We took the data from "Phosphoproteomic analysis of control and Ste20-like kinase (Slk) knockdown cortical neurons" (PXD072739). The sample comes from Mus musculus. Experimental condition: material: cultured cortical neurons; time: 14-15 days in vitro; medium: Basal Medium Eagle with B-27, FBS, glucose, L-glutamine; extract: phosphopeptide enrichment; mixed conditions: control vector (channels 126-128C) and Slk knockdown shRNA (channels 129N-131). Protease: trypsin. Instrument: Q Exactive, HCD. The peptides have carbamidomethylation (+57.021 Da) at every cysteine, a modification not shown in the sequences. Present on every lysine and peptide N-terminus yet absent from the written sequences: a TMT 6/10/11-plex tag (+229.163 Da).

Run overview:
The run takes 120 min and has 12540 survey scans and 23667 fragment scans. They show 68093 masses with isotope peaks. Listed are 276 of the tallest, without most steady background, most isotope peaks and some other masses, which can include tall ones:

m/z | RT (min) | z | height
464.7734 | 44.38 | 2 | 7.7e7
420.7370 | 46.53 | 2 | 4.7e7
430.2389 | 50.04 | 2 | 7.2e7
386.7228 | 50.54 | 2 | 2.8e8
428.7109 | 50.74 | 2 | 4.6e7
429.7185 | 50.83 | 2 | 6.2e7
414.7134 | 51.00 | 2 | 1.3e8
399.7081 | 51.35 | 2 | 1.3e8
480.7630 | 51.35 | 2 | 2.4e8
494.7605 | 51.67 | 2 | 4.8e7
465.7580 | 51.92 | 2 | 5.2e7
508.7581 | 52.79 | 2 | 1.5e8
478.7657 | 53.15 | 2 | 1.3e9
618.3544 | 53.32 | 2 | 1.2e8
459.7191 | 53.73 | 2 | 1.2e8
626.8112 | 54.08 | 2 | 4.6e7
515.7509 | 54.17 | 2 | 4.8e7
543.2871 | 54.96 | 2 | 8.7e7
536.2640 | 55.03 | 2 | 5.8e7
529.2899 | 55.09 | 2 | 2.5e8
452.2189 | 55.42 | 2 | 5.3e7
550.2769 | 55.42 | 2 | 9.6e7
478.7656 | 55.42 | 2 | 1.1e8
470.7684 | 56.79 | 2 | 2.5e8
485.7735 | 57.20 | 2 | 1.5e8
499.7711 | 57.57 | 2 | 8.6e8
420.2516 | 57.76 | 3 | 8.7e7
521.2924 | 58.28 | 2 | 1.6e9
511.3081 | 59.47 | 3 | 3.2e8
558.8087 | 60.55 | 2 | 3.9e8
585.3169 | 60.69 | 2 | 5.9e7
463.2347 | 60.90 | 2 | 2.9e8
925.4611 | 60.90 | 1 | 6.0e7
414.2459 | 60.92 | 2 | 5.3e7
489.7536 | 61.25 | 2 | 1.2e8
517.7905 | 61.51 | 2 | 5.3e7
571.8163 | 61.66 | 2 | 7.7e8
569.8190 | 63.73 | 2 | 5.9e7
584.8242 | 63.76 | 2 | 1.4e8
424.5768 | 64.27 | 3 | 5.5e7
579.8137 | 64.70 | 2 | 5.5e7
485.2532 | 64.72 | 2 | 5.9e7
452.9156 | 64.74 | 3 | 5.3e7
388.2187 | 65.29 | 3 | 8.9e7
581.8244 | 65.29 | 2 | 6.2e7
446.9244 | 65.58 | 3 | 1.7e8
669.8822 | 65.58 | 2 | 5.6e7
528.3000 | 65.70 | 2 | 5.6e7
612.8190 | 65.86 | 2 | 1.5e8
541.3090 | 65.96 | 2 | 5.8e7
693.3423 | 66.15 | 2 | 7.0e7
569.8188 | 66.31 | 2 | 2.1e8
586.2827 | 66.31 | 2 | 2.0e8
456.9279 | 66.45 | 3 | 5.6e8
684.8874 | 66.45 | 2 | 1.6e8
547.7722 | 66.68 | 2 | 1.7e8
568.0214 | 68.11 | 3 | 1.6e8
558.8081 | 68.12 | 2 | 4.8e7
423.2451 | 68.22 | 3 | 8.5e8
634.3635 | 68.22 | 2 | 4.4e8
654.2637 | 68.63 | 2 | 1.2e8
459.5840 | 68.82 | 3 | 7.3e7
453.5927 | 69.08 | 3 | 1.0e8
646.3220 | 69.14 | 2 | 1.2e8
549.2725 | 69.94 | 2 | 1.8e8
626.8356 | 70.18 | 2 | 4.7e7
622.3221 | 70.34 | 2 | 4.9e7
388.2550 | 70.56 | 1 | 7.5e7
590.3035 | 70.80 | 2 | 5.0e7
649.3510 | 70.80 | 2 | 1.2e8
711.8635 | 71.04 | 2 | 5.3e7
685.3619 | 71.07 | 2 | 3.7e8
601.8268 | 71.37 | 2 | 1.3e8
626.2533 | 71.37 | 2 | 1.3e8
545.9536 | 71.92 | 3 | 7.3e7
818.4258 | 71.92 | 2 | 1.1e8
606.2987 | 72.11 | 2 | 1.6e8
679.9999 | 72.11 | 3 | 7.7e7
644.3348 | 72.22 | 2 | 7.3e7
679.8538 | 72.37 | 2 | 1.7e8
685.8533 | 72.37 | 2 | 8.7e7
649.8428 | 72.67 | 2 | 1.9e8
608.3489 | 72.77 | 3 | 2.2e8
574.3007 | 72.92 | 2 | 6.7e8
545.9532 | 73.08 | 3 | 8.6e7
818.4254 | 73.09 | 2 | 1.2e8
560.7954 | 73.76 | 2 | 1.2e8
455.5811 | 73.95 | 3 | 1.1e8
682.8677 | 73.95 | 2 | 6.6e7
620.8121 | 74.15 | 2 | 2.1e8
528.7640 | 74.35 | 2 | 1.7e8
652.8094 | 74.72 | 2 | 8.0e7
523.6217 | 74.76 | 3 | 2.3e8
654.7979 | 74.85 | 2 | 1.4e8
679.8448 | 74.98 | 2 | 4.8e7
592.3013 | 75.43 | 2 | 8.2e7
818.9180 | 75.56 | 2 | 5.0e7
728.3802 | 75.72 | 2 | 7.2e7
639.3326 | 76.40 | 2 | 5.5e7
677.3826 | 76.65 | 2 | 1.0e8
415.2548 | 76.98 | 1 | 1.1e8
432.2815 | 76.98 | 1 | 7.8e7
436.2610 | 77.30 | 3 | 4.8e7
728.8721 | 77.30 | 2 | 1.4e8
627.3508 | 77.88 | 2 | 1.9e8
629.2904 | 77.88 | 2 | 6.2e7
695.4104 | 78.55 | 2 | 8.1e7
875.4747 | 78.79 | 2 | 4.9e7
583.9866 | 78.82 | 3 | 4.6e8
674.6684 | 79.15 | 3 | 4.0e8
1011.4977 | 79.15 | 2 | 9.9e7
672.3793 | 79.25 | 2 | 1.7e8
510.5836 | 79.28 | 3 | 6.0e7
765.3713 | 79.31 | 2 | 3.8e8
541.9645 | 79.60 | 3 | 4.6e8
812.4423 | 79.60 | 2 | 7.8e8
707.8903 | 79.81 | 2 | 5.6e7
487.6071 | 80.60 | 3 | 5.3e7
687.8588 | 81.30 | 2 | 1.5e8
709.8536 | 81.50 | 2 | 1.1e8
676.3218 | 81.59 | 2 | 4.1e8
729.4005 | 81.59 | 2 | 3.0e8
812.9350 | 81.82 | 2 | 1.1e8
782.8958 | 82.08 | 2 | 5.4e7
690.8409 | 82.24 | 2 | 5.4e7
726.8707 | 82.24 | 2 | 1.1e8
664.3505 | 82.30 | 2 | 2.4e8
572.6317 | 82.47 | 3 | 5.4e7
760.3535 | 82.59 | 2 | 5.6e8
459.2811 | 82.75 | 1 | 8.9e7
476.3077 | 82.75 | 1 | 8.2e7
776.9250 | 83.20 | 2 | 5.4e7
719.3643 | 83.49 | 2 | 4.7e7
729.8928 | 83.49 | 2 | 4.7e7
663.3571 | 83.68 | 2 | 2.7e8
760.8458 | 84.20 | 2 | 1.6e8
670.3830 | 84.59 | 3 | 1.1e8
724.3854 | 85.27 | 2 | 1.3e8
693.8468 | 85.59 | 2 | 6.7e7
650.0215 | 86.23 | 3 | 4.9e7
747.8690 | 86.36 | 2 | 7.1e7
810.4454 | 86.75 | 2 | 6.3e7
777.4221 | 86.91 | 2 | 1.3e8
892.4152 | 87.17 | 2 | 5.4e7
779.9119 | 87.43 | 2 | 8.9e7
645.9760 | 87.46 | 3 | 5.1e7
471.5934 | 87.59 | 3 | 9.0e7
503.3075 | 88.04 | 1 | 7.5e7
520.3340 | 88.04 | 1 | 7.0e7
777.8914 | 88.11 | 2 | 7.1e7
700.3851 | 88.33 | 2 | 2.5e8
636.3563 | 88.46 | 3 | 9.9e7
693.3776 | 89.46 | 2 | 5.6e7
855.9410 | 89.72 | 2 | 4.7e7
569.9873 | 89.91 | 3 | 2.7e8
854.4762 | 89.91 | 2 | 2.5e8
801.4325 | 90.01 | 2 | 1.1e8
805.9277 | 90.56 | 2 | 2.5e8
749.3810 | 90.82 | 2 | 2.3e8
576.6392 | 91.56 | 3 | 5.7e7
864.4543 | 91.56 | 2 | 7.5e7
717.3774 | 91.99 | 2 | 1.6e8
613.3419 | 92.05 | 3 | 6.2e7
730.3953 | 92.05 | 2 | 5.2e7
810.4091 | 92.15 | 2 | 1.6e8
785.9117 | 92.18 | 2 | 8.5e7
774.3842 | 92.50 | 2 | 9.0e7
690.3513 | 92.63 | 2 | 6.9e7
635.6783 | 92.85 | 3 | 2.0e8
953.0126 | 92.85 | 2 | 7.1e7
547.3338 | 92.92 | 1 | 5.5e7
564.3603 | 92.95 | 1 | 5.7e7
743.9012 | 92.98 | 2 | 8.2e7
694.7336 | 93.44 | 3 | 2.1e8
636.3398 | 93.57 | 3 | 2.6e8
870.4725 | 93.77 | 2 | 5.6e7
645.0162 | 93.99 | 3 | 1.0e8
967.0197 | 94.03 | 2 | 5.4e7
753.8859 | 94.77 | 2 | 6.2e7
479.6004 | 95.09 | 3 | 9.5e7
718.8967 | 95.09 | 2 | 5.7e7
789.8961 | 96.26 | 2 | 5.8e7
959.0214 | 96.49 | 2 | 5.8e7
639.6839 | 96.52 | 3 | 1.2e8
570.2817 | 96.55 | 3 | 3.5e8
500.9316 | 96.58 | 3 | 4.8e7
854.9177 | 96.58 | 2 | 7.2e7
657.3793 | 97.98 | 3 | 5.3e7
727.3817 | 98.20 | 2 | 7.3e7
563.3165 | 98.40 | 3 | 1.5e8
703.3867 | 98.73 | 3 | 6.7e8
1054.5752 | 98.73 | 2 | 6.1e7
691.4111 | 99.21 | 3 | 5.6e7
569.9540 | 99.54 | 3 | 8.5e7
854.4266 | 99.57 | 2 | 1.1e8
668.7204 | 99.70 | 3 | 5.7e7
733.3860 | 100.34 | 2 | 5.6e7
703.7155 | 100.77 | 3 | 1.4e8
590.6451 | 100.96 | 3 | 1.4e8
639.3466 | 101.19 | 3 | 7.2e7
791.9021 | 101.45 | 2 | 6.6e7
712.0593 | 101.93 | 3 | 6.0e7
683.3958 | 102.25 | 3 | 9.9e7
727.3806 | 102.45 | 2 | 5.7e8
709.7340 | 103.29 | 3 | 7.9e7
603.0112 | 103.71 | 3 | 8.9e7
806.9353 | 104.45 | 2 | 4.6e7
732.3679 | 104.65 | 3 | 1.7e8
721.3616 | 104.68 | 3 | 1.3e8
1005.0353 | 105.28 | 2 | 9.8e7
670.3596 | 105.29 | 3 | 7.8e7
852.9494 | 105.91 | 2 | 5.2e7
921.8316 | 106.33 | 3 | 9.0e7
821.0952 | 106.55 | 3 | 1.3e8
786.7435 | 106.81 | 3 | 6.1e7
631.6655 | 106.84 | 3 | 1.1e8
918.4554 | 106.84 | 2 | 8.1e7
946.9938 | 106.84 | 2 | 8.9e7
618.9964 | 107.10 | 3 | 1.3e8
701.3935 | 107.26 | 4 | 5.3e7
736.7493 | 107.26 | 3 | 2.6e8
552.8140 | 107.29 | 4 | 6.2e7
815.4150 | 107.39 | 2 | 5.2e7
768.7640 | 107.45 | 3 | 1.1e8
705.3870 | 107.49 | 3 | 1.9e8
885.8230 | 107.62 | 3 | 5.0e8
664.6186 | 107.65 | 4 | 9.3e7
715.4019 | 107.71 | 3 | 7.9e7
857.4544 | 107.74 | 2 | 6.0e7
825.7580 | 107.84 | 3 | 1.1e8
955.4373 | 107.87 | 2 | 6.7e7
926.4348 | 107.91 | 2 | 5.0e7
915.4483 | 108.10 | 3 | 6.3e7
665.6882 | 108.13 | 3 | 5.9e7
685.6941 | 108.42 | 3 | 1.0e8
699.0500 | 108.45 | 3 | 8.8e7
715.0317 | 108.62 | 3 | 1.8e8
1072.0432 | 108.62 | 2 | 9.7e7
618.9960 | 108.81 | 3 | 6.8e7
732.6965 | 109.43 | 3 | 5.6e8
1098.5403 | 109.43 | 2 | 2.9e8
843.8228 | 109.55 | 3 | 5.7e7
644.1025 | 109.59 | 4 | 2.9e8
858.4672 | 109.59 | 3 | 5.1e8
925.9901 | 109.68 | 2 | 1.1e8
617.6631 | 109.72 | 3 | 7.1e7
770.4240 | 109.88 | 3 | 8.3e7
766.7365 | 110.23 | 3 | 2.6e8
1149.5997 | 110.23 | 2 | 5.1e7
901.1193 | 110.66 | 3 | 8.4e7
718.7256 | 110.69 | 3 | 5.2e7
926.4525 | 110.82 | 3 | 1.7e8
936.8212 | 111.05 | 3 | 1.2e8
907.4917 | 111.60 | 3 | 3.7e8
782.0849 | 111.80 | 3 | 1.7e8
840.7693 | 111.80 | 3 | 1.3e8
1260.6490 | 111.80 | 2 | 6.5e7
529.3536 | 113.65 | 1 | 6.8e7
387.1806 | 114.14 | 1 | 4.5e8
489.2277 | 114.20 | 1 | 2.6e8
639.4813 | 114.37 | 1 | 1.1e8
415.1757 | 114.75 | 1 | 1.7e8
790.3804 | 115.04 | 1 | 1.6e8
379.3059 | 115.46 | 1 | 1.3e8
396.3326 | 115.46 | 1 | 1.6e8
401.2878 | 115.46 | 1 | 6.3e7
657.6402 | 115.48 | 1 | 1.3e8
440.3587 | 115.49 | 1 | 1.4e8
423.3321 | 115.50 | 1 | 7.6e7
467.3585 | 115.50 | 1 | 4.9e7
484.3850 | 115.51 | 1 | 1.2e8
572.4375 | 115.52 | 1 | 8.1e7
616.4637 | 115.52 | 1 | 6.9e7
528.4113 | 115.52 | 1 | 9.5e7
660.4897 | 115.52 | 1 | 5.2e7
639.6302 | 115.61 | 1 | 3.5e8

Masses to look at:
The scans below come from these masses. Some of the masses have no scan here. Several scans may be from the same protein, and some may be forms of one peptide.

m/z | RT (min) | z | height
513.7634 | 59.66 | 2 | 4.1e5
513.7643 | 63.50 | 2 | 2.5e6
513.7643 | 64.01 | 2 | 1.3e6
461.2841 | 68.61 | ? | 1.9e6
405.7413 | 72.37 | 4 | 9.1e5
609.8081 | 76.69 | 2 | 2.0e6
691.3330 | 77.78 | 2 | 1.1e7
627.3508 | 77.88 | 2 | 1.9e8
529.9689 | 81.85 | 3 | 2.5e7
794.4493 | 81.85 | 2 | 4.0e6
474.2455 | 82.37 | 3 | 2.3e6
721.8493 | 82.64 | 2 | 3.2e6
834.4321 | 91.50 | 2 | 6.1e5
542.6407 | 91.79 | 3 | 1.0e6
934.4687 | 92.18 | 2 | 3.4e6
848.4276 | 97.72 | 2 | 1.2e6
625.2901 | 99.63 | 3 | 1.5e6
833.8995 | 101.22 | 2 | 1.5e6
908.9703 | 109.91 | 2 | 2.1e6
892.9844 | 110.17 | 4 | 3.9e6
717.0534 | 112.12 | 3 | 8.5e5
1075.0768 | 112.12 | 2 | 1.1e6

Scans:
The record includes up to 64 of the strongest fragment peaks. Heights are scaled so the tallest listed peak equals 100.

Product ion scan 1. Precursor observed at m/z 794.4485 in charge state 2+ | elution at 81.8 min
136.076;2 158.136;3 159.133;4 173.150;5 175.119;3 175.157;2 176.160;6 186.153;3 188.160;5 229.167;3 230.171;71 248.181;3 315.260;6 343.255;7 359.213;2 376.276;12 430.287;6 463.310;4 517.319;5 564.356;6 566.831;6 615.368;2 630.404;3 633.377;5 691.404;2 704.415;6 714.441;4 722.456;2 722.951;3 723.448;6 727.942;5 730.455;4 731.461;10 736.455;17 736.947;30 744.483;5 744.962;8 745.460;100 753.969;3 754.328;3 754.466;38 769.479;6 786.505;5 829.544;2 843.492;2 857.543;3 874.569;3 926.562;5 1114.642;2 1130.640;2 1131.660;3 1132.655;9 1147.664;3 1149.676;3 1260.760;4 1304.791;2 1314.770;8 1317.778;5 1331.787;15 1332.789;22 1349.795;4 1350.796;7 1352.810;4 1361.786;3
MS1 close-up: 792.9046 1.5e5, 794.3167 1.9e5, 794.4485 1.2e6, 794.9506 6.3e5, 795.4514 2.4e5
Possible identities:
#1 LSSLRAS[Phospho]TSK - 98%
Source protein: Small ribosomal subunit protein eS6 (Rps6, P62754)
Peaks accounted for: 376.276 [y1] | 463.310 [y2] | 564.356 [y3] | 343.255 [b1] | 430.287 [b2] | 517.319 [b3] | 630.404 [b4] | 786.505 [b5] | 857.543 [b6] | 633.377 [y4-H3PO4] | 704.415 [y5-H3PO4] | 1147.664 [y9-H3PO4] | 769.479 [b5-NH3] | 926.562 [b7-H3PO4] | 1114.642 [b9-H3PO4] | 315.260 [a1] | 829.544 [a6] | 745.460 [prec-H3PO4++] | 230.171 [cleaved tag]

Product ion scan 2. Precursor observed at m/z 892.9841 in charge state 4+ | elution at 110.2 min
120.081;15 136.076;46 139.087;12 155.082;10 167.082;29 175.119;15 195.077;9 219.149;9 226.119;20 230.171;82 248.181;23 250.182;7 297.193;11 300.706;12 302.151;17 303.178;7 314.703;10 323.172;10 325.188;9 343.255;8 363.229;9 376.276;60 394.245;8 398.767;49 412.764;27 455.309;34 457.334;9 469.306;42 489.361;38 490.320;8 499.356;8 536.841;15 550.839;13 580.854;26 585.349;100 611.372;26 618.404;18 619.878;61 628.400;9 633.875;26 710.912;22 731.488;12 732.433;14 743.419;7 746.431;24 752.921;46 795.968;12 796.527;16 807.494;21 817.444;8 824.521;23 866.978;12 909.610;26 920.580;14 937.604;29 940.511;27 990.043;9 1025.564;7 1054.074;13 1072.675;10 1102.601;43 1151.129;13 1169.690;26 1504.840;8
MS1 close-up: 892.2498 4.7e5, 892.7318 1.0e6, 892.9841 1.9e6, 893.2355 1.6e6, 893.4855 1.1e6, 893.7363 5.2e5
Possible identities:
#1 LREPVLYS[Phospho]PPGAVFVEPNRNEYLELK via the M+1 peak - 99%
Source protein: SLIT and NTRK-like protein 5 (Slitrk5, Q810B7)
Peaks accounted for: 376.276 [y1] | 489.361 [y2] | 618.404 [y3] | 731.488 [y4] | 1504.840 [y10] | 752.921 [y10++] | 817.444 [y11++] | 866.978 [y12++] | 940.511 [y13++] | 990.043 [y14++] | 1025.564 [y15++] | 1054.074 [y16++] | 1102.601 [y17++] | 1151.129 [y18++] | 343.255 [b1] | 499.356 [b2] | 250.182 [b2++] | 628.400 [b3] | 314.703 [b3++] | 363.229 [b4++] | 824.521 [b5] | 412.764 [b5++] | 937.604 [b6] | 469.306 [b6++] | 550.839 [b7++] | 611.372 [b3-NH3] | 807.494 [b5-NH3] | 920.580 [b6-NH3] | 1169.690 [b8-H3PO4] | 585.349 [b8-H3PO4++] | 633.875 [b9-H3PO4++] | 710.912 [b11-H3PO4++] | 746.431 [b12-H3PO4++] | 795.968 [b13-H3PO4++] | 796.527 [a5] | 909.610 [a6] | 155.082 [int. PG] | 226.119 [int. PGA] | 323.172 [int. PPGA] | 325.188 [int. PGAV] | 120.081 [F immonium] | 136.076 [Y immonium] | 230.171 [cleaved tag]

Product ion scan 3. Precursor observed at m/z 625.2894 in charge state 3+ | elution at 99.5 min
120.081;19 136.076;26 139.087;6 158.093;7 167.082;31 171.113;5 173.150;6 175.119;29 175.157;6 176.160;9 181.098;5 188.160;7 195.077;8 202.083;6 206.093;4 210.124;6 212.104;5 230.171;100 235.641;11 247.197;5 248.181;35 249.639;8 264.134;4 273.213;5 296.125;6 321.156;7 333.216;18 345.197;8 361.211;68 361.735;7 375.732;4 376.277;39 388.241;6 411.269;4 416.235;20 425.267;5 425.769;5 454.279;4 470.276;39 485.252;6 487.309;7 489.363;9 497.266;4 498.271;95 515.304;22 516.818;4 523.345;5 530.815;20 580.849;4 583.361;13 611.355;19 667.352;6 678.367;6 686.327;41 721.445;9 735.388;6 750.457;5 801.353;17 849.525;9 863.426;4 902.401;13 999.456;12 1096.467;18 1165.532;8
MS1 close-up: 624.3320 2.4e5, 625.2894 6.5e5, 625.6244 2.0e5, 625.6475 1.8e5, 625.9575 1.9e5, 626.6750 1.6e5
Possible identities:
#1 MHLPS[Phospho]PTDSNFYR - 99%
Source protein: Epidermal growth factor receptor (Egfr, Q01279)
Peaks accounted for: 175.119 [y1] | 485.252 [y3] | 686.327 [y5] | 801.353 [y6] | 902.401 [y7] | 999.456 [y8] | 361.211 [b1] | 498.271 [b2] | 249.639 [b2++] | 611.355 [b3] | 158.093 [y1-NH3] | 321.156 [y2-NH3] | 1165.532 [y10-H3PO4] | 333.216 [a1] | 470.276 [a2] | 583.361 [a3] | 202.083 [int. SN] | 120.081 [F immonium] | 136.076 [Y immonium] | 230.171 [cleaved tag]

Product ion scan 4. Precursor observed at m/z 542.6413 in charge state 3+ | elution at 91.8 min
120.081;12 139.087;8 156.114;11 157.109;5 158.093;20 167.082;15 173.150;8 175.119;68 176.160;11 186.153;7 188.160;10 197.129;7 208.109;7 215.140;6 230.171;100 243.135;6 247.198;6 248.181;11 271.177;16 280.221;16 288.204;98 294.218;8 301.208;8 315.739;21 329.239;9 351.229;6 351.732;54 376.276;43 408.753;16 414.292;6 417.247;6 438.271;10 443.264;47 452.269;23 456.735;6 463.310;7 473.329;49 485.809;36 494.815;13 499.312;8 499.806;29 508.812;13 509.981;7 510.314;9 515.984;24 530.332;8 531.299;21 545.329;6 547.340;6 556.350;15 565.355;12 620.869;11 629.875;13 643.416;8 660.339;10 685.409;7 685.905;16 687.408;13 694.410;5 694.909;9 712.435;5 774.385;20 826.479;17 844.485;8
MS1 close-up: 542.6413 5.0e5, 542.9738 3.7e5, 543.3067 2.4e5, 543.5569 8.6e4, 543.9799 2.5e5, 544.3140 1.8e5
Possible identities:
#1 KDNS[Phospho]ILEIR - 99%
Source protein: Leucine-rich repeat transmembrane protein FLRT3 (Flrt3, Q8BGT1) (or a close relative)
Peaks accounted for: 175.119 [y1] | 288.204 [y2] | 417.247 [y3] | 530.332 [y4] | 643.416 [y5] | 294.218 [b1++] | 351.732 [b2++] | 408.753 [b3++] | 157.109 [y1-H2O] | 158.093 [y1-NH3] | 271.177 [y2-NH3] | 712.435 [y6-H3PO4] | 826.479 [y7-H3PO4] | 443.264 [b4-H3PO4++] | 499.806 [b5-H3PO4++] | 556.350 [b6-H3PO4++] | 620.869 [b7-H3PO4++] | 509.981 [prec-H3PO4+++] | 230.171 [cleaved tag] | 510.314 [prec-H3PO4+++ isotope]

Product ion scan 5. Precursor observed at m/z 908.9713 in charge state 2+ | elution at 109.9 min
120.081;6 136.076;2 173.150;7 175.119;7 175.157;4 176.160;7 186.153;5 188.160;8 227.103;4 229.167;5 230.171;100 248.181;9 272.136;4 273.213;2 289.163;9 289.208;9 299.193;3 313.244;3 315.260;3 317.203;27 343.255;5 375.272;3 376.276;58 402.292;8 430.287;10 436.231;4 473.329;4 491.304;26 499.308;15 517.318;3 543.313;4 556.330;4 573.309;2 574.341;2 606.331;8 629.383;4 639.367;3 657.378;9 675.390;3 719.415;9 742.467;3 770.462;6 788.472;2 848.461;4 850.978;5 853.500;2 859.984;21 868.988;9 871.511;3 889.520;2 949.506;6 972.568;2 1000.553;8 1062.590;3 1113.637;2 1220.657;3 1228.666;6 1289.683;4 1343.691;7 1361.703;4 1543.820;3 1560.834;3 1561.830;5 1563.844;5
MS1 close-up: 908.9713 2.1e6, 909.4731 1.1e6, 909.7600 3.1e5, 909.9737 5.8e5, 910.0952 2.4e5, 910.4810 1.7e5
Possible identities:
#1 SLSGT[Phospho]LTELDDK - 70%
#2 SLS[Phospho]GTLTELDDK - 20%
The site of the modification is ambiguous.
Source protein: Dystonin (Dst, Q91ZU6)
Fragments explained for the first candidate: 376.276 [y1] | 491.304 [y2] | 606.331 [y3] | 719.415 [y4] | 848.461 [y5] | 949.506 [y6] | 1062.590 [y7] | 317.203 [b1] | 430.287 [b2] | 517.318 [b3] | 574.341 [b4] | 1289.683 [y10-H3PO4] | 499.308 [b3-H2O] | 556.330 [b4-H2O] | 657.378 [b5-H3PO4] | 770.462 [b6-H3PO4] | 871.511 [b7-H3PO4] | 1000.553 [b8-H3PO4] | 1113.637 [b9-H3PO4] | 1228.666 [b10-H3PO4] | 1343.691 [b11-H3PO4] | 289.208 [a1] | 402.292 [a2] | 859.984 [prec-H3PO4++] | 230.171 [cleaved tag]

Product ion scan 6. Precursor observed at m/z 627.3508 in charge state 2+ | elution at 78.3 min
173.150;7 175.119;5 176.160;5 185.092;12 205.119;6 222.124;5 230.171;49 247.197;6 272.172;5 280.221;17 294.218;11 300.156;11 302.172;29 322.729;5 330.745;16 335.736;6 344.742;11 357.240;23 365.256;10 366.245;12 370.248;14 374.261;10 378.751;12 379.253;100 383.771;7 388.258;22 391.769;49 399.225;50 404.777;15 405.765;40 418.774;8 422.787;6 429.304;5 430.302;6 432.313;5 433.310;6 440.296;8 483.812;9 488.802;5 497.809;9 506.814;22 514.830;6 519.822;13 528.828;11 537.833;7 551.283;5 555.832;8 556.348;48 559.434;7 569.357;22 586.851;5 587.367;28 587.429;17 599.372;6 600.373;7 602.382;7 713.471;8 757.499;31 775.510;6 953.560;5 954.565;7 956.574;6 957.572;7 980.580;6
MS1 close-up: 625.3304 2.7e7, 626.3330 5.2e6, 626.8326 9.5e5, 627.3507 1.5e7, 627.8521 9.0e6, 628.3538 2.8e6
Possible identities:
#1 KTS[Phospho]PPSV - 90%
#2 KT[Phospho]SPPSV - 5%
The site of the modification is ambiguous.
Source protein: Puromycin-sensitive aminopeptidase (Npepps, Q11011)
Fragments explained for the first candidate: 205.119 [y2] | 302.172 [y3] | 399.225 [y4] | 587.429 [b1] | 757.499 [b3-H3PO4] | 519.822 [b6-H3PO4++] | 559.434 [a1] | 230.171 [cleaved tag]

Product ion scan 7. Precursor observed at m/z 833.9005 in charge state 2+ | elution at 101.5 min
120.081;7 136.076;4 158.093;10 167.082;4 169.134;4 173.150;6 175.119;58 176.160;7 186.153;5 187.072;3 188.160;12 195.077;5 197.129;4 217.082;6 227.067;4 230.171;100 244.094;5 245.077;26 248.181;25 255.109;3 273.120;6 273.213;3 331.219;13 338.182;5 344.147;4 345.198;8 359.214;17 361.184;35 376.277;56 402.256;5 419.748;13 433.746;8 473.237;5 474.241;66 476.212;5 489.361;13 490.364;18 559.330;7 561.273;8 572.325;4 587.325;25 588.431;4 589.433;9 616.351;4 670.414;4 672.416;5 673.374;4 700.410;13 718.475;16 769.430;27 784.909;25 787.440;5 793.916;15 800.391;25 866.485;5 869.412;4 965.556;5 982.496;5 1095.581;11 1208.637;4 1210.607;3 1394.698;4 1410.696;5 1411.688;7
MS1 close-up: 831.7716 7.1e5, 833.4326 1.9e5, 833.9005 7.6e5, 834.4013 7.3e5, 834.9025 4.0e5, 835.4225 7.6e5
Possible identities:
#1 EDLLS[Phospho]PVQDADR - 99%
Source protein: SLIT and NTRK-like protein 5 (Slitrk5, Q810B7)
Peaks accounted for: 175.119 [y1] | 361.184 [y3] | 476.212 [y4] | 800.391 [y7] | 359.214 [b1] | 474.241 [b2] | 587.325 [b3] | 700.410 [b4] | 158.093 [y1-NH3] | 273.120 [y2-NH3] | 869.412 [y8-H3PO4] | 982.496 [y9-H3PO4] | 1095.581 [y10-H3PO4] | 1210.607 [y11-H3PO4] | 769.430 [b5-H3PO4] | 866.485 [b6-H3PO4] | 965.556 [b7-H3PO4] | 1208.637 [b9-H3PO4] | 1394.698 [b11-H3PO4] | 331.219 [a1] | 559.330 [a3] | 672.416 [a4] | 784.909 [prec-H3PO4++] | 169.134 [int. PV-CO] | 187.072 [int. DA] | 197.129 [int. PV] | 244.094 [int. QD] | 230.171 [cleaved tag]

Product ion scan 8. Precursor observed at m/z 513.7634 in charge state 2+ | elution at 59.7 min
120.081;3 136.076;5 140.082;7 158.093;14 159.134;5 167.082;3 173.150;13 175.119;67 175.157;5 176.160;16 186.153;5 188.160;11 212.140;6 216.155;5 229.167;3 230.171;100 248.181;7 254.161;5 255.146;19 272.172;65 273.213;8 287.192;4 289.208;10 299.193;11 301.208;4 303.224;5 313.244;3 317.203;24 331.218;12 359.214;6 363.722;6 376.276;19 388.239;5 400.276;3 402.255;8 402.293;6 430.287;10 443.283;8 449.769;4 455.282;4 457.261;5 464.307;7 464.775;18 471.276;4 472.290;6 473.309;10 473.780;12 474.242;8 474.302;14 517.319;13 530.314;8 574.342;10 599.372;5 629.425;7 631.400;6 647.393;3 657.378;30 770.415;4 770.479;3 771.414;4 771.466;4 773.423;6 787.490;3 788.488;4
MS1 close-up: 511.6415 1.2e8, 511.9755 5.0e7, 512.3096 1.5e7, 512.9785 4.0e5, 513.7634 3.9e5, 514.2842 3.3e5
Possible identities:
#1 SLSGT[Phospho]PR - 99%
Source protein: Protein KIBRA (Wwc1, Q5SXA9)
Peaks accounted for: 175.119 [y1] | 272.172 [y2] | 317.203 [b1] | 430.287 [b2] | 517.319 [b3] | 574.342 [b4] | 158.093 [y1-NH3] | 254.161 [y2-H2O] | 255.146 [y2-NH3] | 657.378 [b5-H3PO4] | 289.208 [a1] | 402.293 [a2] | 464.775 [prec-H3PO4++] | 230.171 [cleaved tag]

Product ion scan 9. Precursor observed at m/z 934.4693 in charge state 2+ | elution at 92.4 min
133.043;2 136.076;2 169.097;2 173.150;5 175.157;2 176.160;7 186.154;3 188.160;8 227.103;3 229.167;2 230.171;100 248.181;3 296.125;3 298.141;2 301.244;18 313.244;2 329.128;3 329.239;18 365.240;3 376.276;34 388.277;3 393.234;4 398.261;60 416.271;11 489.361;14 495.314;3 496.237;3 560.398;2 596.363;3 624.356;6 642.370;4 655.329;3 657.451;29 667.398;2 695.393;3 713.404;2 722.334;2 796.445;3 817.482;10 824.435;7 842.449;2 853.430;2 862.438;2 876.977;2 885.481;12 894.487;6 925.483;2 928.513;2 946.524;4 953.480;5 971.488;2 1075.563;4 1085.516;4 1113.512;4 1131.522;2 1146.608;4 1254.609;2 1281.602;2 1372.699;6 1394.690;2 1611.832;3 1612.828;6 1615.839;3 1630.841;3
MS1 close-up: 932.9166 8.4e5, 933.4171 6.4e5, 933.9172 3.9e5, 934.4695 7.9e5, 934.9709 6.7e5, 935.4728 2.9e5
Possible identities:
#1 VS[Phospho]PEAEECPALK - 99%
Source protein: Protein KIBRA (Wwc1, Q5SXA9)
Peaks accounted for: 376.276 [y1] | 489.361 [y2] | 560.398 [y3] | 657.451 [y4] | 817.482 [y5] | 946.524 [y6] | 1075.563 [y7] | 1146.608 [y8] | 1372.699 [y10] | 329.239 [b1] | 496.237 [b2] | 722.334 [b4] | 928.513 [y6-H2O] | 398.261 [b2-H3PO4] | 495.314 [b3-H3PO4] | 624.356 [b4-H3PO4] | 695.393 [b5-H3PO4] | 824.435 [b6-H3PO4] | 953.480 [b7-H3PO4] | 1113.512 [b8-H3PO4] | 1281.602 [b10-H3PO4] | 1394.690 [b11-H3PO4] | 301.244 [a1] | 885.481 [prec-H3PO4++] | 169.097 [int. PA] | 227.103 [int. PE] | 298.141 [int. PEA] | 329.128 [int. CPA] | 133.043 [C(cam) immonium] | 230.171 [cleaved tag]

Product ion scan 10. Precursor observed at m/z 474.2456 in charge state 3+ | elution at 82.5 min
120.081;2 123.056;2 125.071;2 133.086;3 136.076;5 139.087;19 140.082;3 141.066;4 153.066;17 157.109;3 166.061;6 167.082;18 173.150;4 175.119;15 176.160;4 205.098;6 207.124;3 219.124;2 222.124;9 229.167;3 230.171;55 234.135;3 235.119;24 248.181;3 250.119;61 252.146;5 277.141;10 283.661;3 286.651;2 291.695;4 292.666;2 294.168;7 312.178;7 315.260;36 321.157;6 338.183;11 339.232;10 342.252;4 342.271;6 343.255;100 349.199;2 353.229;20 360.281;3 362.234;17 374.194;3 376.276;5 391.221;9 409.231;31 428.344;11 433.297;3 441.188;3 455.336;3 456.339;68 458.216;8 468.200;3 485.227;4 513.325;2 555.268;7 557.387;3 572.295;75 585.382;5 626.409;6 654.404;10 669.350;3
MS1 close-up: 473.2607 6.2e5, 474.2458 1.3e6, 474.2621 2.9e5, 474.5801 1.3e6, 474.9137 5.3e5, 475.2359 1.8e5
Possible identities:
#1 IIES[Phospho]PPHRY - 99%
Source protein: Calsyntenin-3 (Clstn3, Q99JH7)
Peaks accounted for: 338.183 [y2] | 572.295 [y4] | 286.651 [y4++] | 669.350 [y5] | 343.255 [b1] | 456.339 [b2] | 585.382 [b3] | 321.157 [y2-NH3] | 458.216 [y3-NH3] | 555.268 [y4-NH3] | 654.404 [b4-H3PO4] | 315.260 [a1] | 428.344 [a2] | 557.387 [a3] | 207.124 [int. PH-CO] | 235.119 [int. PH] | 294.168 [int. HR] | 391.221 [int. PHR] | 136.076 [Y immonium] | 230.171 [cleaved tag]

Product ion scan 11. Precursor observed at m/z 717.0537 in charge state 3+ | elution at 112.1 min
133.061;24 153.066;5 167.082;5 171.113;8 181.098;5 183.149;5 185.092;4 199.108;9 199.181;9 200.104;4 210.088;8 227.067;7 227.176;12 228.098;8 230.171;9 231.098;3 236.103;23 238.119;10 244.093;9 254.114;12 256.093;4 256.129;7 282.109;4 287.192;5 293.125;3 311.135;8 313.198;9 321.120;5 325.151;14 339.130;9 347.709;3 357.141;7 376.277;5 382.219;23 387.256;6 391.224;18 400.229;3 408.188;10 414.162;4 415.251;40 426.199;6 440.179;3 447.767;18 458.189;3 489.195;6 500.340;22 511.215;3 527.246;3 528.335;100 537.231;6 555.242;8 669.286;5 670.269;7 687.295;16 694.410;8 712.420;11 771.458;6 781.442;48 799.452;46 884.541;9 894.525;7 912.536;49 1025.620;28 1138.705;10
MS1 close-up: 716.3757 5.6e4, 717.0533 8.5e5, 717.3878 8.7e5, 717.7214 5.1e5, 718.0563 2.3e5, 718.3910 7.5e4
Possible identities:
#1 GQIPSSLLLLLPTGS[Phospho]TEN - 50%
#2 GQIPSSLLLLLPT[Phospho]GSTEN - 25%
#3 GQIPSSLLLLLPTGST[Phospho]EN - 25%
The site of the modification is ambiguous.
Source protein: Ataxin 2 (Atxn2, F6U2C2)
Fragments explained for the first candidate: 133.061 [y1] | 287.192 [b1] | 415.251 [b2] | 528.335 [b3] | 712.420 [b5] | 799.452 [b6] | 912.536 [b7] | 1025.620 [b8] | 1138.705 [b9] | 244.093 [y2-H2O] | 489.195 [y5-H3PO4] | 687.295 [y7-H3PO4] | 694.410 [b5-H2O] | 781.442 [b6-H2O] | 894.525 [b7-H2O] | 387.256 [a2] | 500.340 [a3] | 771.458 [a6] | 884.541 [a7] | 167.082 [int. PS-H2O] | 171.113 [int. PT-CO] | 181.098 [int. PT-H2O] | 185.092 [int. PS] | 199.108 [int. PT] | 199.181 [int. LL-CO] | 227.176 [int. LL] | 231.098 [int. TE] | 238.119 [int. PTG-H2O] | 256.129 [int. PTG] | 230.171 [cleaved tag]

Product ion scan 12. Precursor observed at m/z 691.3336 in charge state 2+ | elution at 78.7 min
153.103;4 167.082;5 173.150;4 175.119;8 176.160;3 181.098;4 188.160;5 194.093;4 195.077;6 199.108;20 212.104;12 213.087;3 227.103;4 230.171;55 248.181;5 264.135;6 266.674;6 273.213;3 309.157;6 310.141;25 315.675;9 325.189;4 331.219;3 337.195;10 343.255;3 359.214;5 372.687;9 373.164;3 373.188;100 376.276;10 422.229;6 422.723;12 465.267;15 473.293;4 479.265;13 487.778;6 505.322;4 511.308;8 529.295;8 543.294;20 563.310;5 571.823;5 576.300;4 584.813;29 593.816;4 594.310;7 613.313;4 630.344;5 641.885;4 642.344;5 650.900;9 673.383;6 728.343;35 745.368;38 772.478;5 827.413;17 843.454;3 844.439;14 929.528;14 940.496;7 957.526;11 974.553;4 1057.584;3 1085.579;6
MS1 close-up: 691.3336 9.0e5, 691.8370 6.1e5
Possible identities:
#1 ERDDVLQT[Phospho]P - 99%
Source protein: Ifngr2 protein (Ifngr2, Q63953)
Peaks accounted for: 359.214 [b1] | 630.344 [b3] | 745.368 [b4] | 373.188 [b4++] | 844.439 [b5] | 422.723 [b5++] | 957.526 [b6] | 479.265 [b6++] | 1085.579 [b7] | 543.294 [b7++] | 199.108 [y2-H3PO4] | 613.313 [b3-NH3] | 728.343 [b4-NH3] | 827.413 [b5-NH3] | 940.496 [b6-NH3] | 584.813 [b8-H3PO4++] | 331.219 [a1] | 929.528 [a6] | 1057.584 [a7] | 642.344 [prec-H3PO4++] | 230.171 [cleaved tag]

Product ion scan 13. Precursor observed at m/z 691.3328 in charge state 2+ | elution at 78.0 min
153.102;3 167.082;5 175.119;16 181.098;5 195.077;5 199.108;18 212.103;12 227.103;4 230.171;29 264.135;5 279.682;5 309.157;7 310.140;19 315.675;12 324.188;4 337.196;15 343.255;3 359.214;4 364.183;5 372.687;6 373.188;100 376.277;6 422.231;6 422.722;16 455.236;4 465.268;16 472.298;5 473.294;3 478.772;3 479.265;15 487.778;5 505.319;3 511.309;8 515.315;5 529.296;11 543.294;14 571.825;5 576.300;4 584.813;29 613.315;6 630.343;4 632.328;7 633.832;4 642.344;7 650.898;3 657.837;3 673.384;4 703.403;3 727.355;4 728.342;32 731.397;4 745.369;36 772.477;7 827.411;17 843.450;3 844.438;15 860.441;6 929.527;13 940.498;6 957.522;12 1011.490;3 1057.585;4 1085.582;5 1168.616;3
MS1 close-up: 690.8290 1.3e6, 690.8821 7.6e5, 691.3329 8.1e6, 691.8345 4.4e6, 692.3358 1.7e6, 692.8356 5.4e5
The same precursor as scan 12. Recurring here: scan 12's b4, b4++, b5, b5++, b6, b6++, b7 and b7++.
Possible identities:
#1 ERDDVLQT[Phospho]P - 99%
Source protein: Ifngr2 protein (Ifngr2, Q63953)
Peaks accounted for: 359.214 [b1] | 515.315 [b2] | 630.343 [b3] | 745.369 [b4] | 373.188 [b4++] | 844.438 [b5] | 422.722 [b5++] | 957.522 [b6] | 479.265 [b6++] | 1085.582 [b7] | 543.294 [b7++] | 199.108 [y2-H3PO4] | 613.315 [b3-NH3] | 727.355 [b4-H2O] | 728.342 [b4-NH3] | 364.183 [b4-H2O++] | 827.411 [b5-NH3] | 940.498 [b6-NH3] | 1168.616 [b8-H3PO4] | 584.813 [b8-H3PO4++] | 929.527 [a6] | 1057.585 [a7] | 642.344 [prec-H3PO4++] | 230.171 [cleaved tag]

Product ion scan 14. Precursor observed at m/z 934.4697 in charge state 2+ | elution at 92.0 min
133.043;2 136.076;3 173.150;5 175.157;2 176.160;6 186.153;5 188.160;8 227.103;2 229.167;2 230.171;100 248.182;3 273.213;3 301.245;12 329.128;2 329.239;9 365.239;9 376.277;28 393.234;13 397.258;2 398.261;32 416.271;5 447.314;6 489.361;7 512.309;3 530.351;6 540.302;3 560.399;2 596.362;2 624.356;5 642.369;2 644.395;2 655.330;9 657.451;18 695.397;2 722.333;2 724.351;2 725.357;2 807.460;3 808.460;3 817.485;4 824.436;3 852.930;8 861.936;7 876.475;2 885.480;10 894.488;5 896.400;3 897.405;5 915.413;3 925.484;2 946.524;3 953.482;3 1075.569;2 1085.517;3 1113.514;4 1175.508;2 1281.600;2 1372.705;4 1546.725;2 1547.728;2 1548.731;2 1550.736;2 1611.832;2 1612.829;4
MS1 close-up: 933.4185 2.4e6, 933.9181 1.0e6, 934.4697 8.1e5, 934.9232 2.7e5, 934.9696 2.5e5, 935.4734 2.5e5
The same precursor as scan 9 and at about the same time. Recurring here: that scan's y1, y2, y3, y4, y5, y6, y7 and y10.
Possible identities:
#1 VS[Phospho]PEAEECPALK - 99%
Source protein: Protein KIBRA (Wwc1, Q5SXA9)
Peaks accounted for: 376.277 [y1] | 489.361 [y2] | 560.399 [y3] | 657.451 [y4] | 817.485 [y5] | 946.524 [y6] | 1075.569 [y7] | 1372.705 [y10] | 329.239 [b1] | 722.333 [b4] | 398.261 [b2-H3PO4] | 624.356 [b4-H3PO4] | 695.397 [b5-H3PO4] | 824.436 [b6-H3PO4] | 953.482 [b7-H3PO4] | 1113.514 [b8-H3PO4] | 1281.600 [b10-H3PO4] | 301.245 [a1] | 885.480 [prec-H3PO4++] | 329.128 [int. CPA] | 133.043 [C(cam) immonium] | 230.171 [cleaved tag]

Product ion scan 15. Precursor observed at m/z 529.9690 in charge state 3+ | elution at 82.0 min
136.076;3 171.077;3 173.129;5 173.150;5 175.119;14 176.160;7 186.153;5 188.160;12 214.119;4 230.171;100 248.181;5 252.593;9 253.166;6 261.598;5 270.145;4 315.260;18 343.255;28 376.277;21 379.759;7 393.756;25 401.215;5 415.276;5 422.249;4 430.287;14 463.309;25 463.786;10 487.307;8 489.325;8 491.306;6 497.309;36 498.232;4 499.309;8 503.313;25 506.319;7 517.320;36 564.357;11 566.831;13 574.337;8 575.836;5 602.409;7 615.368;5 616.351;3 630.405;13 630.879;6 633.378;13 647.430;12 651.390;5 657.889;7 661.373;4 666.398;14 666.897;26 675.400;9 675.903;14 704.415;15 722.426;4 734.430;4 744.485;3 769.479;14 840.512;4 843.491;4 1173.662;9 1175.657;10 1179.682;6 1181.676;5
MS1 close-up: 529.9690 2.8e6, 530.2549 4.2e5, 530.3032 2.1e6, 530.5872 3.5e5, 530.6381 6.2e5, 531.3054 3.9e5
Same neutral mass as scan 1, at another charge and at about the same time. Shared peaks include scan 1's b1, b2, b3, b4, y1, y2 and y3.
Possible identities:
#1 LSSLRAS[Phospho]TSK - 98%
Source protein: Small ribosomal subunit protein eS6 (Rps6, P62754)
Peaks accounted for: 376.277 [y1] | 463.309 [y2] | 564.357 [y3] | 343.255 [b1] | 430.287 [b2] | 517.320 [b3] | 630.405 [b4] | 393.756 [b5++] | 633.378 [y4-H3PO4] | 704.415 [y5-H3PO4] | 487.307 [y7-H3PO4++] | 574.337 [y9-H3PO4++] | 499.309 [b3-H2O] | 769.479 [b5-NH3] | 840.512 [b6-NH3] | 463.786 [b7-H3PO4++] | 315.260 [a1] | 489.325 [a3] | 602.409 [a4] | 497.309 [prec-H3PO4+++] | 230.171 [cleaved tag]

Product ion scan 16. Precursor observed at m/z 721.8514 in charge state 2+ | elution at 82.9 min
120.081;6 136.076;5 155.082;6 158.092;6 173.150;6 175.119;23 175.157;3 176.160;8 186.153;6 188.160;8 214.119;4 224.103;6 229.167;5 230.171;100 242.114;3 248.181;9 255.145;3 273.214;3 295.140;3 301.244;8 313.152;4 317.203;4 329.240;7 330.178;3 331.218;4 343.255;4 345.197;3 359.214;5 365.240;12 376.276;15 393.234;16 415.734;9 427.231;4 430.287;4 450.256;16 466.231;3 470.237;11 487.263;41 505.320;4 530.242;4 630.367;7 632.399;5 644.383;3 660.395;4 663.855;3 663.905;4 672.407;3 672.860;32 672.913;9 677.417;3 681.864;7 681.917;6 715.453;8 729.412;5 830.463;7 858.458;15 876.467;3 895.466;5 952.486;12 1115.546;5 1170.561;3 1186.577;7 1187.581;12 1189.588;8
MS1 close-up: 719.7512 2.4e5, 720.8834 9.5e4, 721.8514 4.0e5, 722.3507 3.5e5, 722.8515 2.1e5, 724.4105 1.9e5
Possible identities:
#1 YGPLS[Phospho]EPGSAR - 99%
Source protein: WD repeat-containing protein 13 (Wdr13, Q91V09)
Peaks accounted for: 175.119 [y1] | 487.263 [y5] | 393.234 [b1] | 450.256 [b2] | 660.395 [b4] | 158.092 [y1-NH3] | 470.237 [y5-NH3] | 895.466 [y9-H3PO4] | 952.486 [y10-H3PO4] | 729.412 [b5-H3PO4] | 858.458 [b6-H3PO4] | 365.240 [a1] | 632.399 [a4] | 672.860 [prec-H3PO4++] | 224.103 [int. PGS-H2O] | 242.114 [int. PGS] | 313.152 [int. PGSA] | 136.076 [Y immonium] | 230.171 [cleaved tag]

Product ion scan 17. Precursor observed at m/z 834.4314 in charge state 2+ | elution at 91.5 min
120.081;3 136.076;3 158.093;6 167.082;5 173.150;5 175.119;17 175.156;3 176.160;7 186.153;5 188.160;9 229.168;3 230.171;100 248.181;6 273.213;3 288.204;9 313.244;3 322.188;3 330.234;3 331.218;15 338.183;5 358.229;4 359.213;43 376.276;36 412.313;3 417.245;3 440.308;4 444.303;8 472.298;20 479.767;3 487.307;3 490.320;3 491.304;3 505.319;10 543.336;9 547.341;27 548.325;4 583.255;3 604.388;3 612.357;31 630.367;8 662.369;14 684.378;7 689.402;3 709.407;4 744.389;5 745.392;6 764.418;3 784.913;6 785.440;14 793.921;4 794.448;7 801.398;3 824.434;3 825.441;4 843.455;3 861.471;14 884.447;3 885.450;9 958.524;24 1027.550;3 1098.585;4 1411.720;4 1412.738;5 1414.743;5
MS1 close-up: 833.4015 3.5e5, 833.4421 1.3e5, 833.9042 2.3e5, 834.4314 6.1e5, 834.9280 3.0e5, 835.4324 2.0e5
Possible identities:
#1 EIAS[Phospho]PPCVEK - 99%
Source protein: Microtubule-associated protein (Map4, A0A0G2JFH2)
Peaks accounted for: 376.276 [y1] | 505.319 [y2] | 604.388 [y3] | 764.418 [y4] | 861.471 [y5] | 958.524 [y6] | 479.767 [y6++] | 359.213 [b1] | 472.298 [b2] | 543.336 [b3] | 487.307 [y2-H2O] | 843.455 [y5-H2O] | 1027.550 [y7-H3PO4] | 1098.585 [y8-H3PO4] | 612.357 [b4-H3PO4] | 709.407 [b5-H3PO4] | 331.218 [a1] | 444.303 [a2] | 785.440 [prec-H3PO4++] | 583.255 [int. PPCVE] | 230.171 [cleaved tag]

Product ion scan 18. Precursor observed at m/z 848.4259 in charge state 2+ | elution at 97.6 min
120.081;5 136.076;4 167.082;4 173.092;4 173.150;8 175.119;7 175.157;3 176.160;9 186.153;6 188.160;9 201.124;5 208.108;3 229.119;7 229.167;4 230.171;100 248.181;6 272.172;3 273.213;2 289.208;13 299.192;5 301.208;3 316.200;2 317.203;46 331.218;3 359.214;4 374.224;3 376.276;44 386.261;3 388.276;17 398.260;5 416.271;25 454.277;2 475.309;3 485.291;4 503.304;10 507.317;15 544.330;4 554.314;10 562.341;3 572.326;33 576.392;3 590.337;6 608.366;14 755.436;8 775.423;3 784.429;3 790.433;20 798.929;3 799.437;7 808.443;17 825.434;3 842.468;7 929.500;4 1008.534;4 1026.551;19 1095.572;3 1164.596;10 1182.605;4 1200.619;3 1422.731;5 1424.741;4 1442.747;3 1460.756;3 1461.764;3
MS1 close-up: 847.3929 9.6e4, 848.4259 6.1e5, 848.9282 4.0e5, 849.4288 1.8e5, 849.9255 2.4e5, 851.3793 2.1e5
Possible identities:
#1 SVSS[Phospho]PSSFTMK - 98%
Source protein: Receptor-type tyrosine-protein phosphatase mu (Ptprm, P28828)
Peaks accounted for: 376.276 [y1] | 507.317 [y2] | 608.366 [y3] | 755.436 [y4] | 842.468 [y5] | 929.500 [y6] | 1026.551 [y7] | 317.203 [b1] | 416.271 [b2] | 503.304 [b3] | 825.434 [y5-NH3] | 1008.534 [y7-H2O] | 1095.572 [y8-H3PO4] | 1182.605 [y9-H3PO4] | 398.260 [b2-H2O] | 485.291 [b3-H2O] | 572.326 [b4-H3PO4] | 289.208 [a1] | 388.276 [a2] | 475.309 [a3] | 799.437 [prec-H3PO4++] | 120.081 [F immonium] | 230.171 [cleaved tag]

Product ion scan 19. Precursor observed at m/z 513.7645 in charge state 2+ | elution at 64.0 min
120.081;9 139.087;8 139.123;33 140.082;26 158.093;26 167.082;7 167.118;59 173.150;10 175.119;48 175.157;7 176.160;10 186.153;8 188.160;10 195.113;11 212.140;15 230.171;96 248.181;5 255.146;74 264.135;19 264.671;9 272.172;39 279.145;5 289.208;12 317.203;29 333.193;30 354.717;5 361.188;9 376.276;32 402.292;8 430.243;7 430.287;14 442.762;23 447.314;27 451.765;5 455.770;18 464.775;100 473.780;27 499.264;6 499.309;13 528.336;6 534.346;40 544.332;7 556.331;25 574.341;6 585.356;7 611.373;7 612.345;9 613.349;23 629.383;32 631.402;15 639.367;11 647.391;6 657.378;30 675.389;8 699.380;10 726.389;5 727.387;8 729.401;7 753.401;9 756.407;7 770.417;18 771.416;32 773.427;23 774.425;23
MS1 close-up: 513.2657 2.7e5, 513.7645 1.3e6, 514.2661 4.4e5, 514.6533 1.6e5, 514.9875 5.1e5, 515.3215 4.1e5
The same precursor as scan 8, but 4 min later. A modification may sit on another residue here, which would move the fragments between the two sites. Shared peaks include that scan's b1, b2, y1 and y2.
Possible identities:
#1 SLS[Phospho]GTPR - 80%
#2 SLSGT[Phospho]PR - 15%
The site of the modification is ambiguous.
Source protein: Protein KIBRA (Wwc1, Q5SXA9)
Fragments explained for the first candidate: 175.119 [y1] | 272.172 [y2] | 430.243 [y4] | 317.203 [b1] | 430.287 [b2] | 158.093 [y1-NH3] | 255.146 [y2-NH3] | 499.264 [y5-H3PO4] | 612.345 [y6-H3PO4] | 499.309 [b3-H3PO4] | 556.331 [b4-H3PO4] | 657.378 [b5-H3PO4] | 289.208 [a1] | 402.292 [a2] | 464.775 [prec-H3PO4++] | 230.171 [cleaved tag]

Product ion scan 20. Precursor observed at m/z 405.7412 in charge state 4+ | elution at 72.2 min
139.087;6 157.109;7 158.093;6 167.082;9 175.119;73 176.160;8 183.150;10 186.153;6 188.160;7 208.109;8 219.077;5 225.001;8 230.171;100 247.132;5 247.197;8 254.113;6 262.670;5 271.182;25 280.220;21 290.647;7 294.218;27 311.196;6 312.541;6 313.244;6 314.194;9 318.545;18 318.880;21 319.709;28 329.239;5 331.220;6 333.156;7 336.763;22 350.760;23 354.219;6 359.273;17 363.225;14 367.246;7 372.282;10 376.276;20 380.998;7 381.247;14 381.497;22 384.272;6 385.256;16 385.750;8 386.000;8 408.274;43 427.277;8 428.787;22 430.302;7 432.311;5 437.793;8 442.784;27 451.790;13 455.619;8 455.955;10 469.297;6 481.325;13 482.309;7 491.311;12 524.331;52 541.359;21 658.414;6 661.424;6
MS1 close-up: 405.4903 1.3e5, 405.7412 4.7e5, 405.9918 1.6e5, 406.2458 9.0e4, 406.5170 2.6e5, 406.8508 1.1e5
Possible identities:
#1 KIDS[Phospho]PPIRR - 99%
Source protein: SLIT-ROBO Rho GTPase-activating protein 1 (Srgap1, Q91Z69)
Peaks accounted for: 175.119 [y1] | 331.220 [y2] | 541.359 [y4] | 271.182 [y4++] | 319.709 [y5++] | 294.218 [b1++] | 350.760 [b2++] | 408.274 [b3++] | 157.109 [y1-H2O] | 158.093 [y1-NH3] | 314.194 [y2-NH3] | 427.277 [y3-NH3] | 524.331 [y4-NH3] | 262.670 [y4-NH3++] | 311.196 [y5-NH3++] | 354.219 [y6-H3PO4++] | 442.784 [b4-H3PO4++] | 491.311 [b5-H3PO4++] | 381.247 [prec-H3PO4++++] | 367.246 [int. PIR] | 230.171 [cleaved tag] | 381.497 [prec-H3PO4++++ isotope]

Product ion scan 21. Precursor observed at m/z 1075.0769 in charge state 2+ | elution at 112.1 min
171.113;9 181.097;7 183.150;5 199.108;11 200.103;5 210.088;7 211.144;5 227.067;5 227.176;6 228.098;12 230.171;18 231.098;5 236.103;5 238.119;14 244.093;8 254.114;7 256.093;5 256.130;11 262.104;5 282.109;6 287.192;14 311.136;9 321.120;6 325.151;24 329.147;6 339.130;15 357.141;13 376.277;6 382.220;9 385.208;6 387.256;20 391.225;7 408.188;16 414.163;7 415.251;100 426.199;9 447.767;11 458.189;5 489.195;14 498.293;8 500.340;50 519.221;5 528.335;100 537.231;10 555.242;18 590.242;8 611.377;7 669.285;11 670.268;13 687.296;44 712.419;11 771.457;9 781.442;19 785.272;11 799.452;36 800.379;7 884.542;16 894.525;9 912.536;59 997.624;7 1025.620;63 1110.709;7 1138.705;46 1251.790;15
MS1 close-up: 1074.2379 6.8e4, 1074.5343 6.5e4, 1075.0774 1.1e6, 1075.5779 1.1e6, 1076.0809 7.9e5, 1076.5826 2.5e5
Possible identities:
#1 GQIPSSLLLLLPTGS[Phospho]TEN - 55%
#2 GQIPSSLLLLLPTGST[Phospho]EN - 30%
#3 GQIPSSLLLLLPT[Phospho]GSTEN - 15%
The site of the modification is ambiguous.
Source protein: Ataxin 2 (Atxn2, F6U2C2)
Fragments explained for the first candidate: 262.104 [y2] | 785.272 [y7] | 287.192 [b1] | 415.251 [b2] | 528.335 [b3] | 712.419 [b5] | 799.452 [b6] | 912.536 [b7] | 1025.620 [b8] | 1138.705 [b9] | 1251.790 [b10] | 244.093 [y2-H2O] | 489.195 [y5-H3PO4] | 590.242 [y6-H3PO4] | 687.296 [y7-H3PO4] | 800.379 [y8-H3PO4] | 781.442 [b6-H2O] | 894.525 [b7-H2O] | 387.256 [a2] | 500.340 [a3] | 771.457 [a6] | 884.542 [a7] | 997.624 [a8] | 1110.709 [a9] | 171.113 [int. PT-CO] | 181.097 [int. PT-H2O] | 183.150 [int. IP-CO] | 199.108 [int. PT] | 211.144 [int. IP] | 227.176 [int. LL] | 231.098 [int. TE] | 238.119 [int. PTG-H2O] | 256.130 [int. PTG] | 385.208 [int. IPSS] | 498.293 [int. PSSLL] | 611.377 [int. PSSLLL] | 230.171 [cleaved tag]

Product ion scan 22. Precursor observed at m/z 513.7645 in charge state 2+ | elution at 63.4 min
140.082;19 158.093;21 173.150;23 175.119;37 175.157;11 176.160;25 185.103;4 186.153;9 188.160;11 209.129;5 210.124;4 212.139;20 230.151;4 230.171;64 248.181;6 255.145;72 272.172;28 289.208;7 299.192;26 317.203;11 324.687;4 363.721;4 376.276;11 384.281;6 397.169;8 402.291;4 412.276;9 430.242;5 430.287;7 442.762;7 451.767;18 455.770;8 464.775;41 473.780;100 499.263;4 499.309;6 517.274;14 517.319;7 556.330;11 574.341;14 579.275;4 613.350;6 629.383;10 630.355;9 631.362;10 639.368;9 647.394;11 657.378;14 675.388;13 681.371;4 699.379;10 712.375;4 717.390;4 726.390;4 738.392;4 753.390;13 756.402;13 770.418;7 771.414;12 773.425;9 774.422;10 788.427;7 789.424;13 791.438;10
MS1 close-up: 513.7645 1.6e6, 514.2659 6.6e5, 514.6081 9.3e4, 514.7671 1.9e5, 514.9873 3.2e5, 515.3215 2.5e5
Possible identities:
#1 S[Phospho]LSGTPR - 90%
#2 SLSGT[Phospho]PR - 5%
The site of the modification is ambiguous.
Source protein: Protein KIBRA (Wwc1, Q5SXA9)
Fragments explained for the first candidate: 175.119 [y1] | 272.172 [y2] | 430.242 [y4] | 517.274 [y5] | 630.355 [y6] | 397.169 [b1] | 158.093 [y1-NH3] | 255.145 [y2-NH3] | 499.263 [y5-H2O] | 412.276 [b2-H3PO4] | 499.309 [b3-H3PO4] | 579.275 [b3-H2O] | 556.330 [b4-H3PO4] | 657.378 [b5-H3PO4] | 464.775 [prec-H3PO4++] | 230.171 [cleaved tag]

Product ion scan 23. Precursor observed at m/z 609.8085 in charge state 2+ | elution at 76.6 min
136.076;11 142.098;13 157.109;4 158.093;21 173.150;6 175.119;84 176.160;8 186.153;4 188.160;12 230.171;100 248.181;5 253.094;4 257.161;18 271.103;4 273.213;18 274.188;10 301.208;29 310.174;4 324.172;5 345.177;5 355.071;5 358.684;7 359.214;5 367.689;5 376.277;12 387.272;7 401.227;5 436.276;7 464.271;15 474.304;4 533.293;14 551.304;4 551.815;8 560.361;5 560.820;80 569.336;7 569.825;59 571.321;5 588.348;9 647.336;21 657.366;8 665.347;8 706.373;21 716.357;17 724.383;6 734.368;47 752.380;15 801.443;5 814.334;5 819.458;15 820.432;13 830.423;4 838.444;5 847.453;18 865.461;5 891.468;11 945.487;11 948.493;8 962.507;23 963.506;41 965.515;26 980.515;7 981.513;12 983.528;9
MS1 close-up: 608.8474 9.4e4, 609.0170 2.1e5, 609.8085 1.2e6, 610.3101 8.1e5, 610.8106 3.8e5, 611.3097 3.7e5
Possible identities:
#1 AYS[Phospho]NSIVR - 99%
Source protein: WD repeat-containing protein 13 (Wdr13, Q91V09)
Peaks accounted for: 175.119 [y1] | 274.188 [y2] | 387.272 [y3] | 474.304 [y4] | 588.348 [y5] | 301.208 [b1] | 464.271 [b2] | 157.109 [y1-H2O] | 158.093 [y1-NH3] | 257.161 [y2-NH3] | 571.321 [y5-NH3] | 657.366 [y6-H3PO4] | 820.432 [y7-H3PO4] | 533.293 [b3-H3PO4] | 647.336 [b4-H3PO4] | 734.368 [b5-H3PO4] | 814.334 [b5-H2O] | 847.453 [b6-H3PO4] | 273.213 [a1] | 436.276 [a2] | 560.820 [prec-H3PO4++] | 136.076 [Y immonium] | 230.171 [cleaved tag]

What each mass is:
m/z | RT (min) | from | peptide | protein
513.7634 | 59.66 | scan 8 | SLSGT[Phospho]PR | Wwc1
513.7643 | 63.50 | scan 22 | S[Phospho]LSGTPR (site uncertain) | Wwc1
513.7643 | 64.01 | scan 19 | SLS[Phospho]GTPR (site uncertain) | Wwc1
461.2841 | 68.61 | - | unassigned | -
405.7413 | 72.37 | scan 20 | KIDS[Phospho]PPIRR | Srgap1
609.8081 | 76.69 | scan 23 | AYS[Phospho]NSIVR | Wdr13
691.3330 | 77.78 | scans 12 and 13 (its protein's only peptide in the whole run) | ERDDVLQT[Phospho]P | Ifngr2 (rests on one peptide)
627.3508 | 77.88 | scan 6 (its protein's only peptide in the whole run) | KTS[Phospho]PPSV (site uncertain) | Npepps (rests on one peptide)
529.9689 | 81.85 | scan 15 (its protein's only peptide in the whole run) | LSSLRAS[Phospho]TSK | Rps6 (rests on one peptide)
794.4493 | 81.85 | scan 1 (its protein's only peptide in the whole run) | LSSLRAS[Phospho]TSK | Rps6 (rests on one peptide)
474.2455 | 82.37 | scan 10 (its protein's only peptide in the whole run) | IIES[Phospho]PPHRY | Clstn3 (rests on one peptide)
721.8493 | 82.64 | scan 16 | YGPLS[Phospho]EPGSAR | Wdr13
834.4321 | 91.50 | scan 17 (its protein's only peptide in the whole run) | EIAS[Phospho]PPCVEK | Map4 (rests on one peptide)
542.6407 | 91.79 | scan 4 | KDNS[Phospho]ILEIR | Flrt3 (or a close relative)
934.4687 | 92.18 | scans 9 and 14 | VS[Phospho]PEAEECPALK | Wwc1
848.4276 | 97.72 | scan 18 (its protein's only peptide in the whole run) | SVSS[Phospho]PSSFTMK | Ptprm (rests on one peptide)
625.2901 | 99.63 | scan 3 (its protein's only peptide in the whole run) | MHLPS[Phospho]PTDSNFYR | Egfr (rests on one peptide)
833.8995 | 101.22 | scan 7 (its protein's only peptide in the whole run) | EDLLS[Phospho]PVQDADR | Slitrk5 (rests on one peptide)
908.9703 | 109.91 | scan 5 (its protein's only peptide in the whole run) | SLSGT[Phospho]LTELDDK (site uncertain) | Dst (rests on one peptide)
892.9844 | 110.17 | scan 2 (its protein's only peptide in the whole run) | LREPVLYS[Phospho]PPGAVFVEPNRNEYLELK via the M+1 peak | Slitrk5 (rests on one peptide)
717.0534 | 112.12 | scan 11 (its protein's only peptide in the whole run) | GQIPSSLLLLLPTGS[Phospho]TEN (site uncertain) | Atxn2 (rests on one peptide)
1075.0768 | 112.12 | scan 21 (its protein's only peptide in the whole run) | GQIPSSLLLLLPTGS[Phospho]TEN (site uncertain) | Atxn2 (rests on one peptide)

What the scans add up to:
- Scans 2 and 7: 2 peptides of SLIT and NTRK-like protein 5 (Slitrk5, Q810B7). These scans cover residues 841-852 and 910-935 of its 957 residues.
- Scans 8, 9, 14, 19 and 22: 2 peptides of Protein KIBRA (Wwc1, Q5SXA9). These scans cover residues 523-529 and 867-878 of its 1104 residues.
- Scans 16 and 23: 2 peptides of WD repeat-containing protein 13 (Wdr13, Q91V09). These scans cover residues 66-84 of its 485 residues.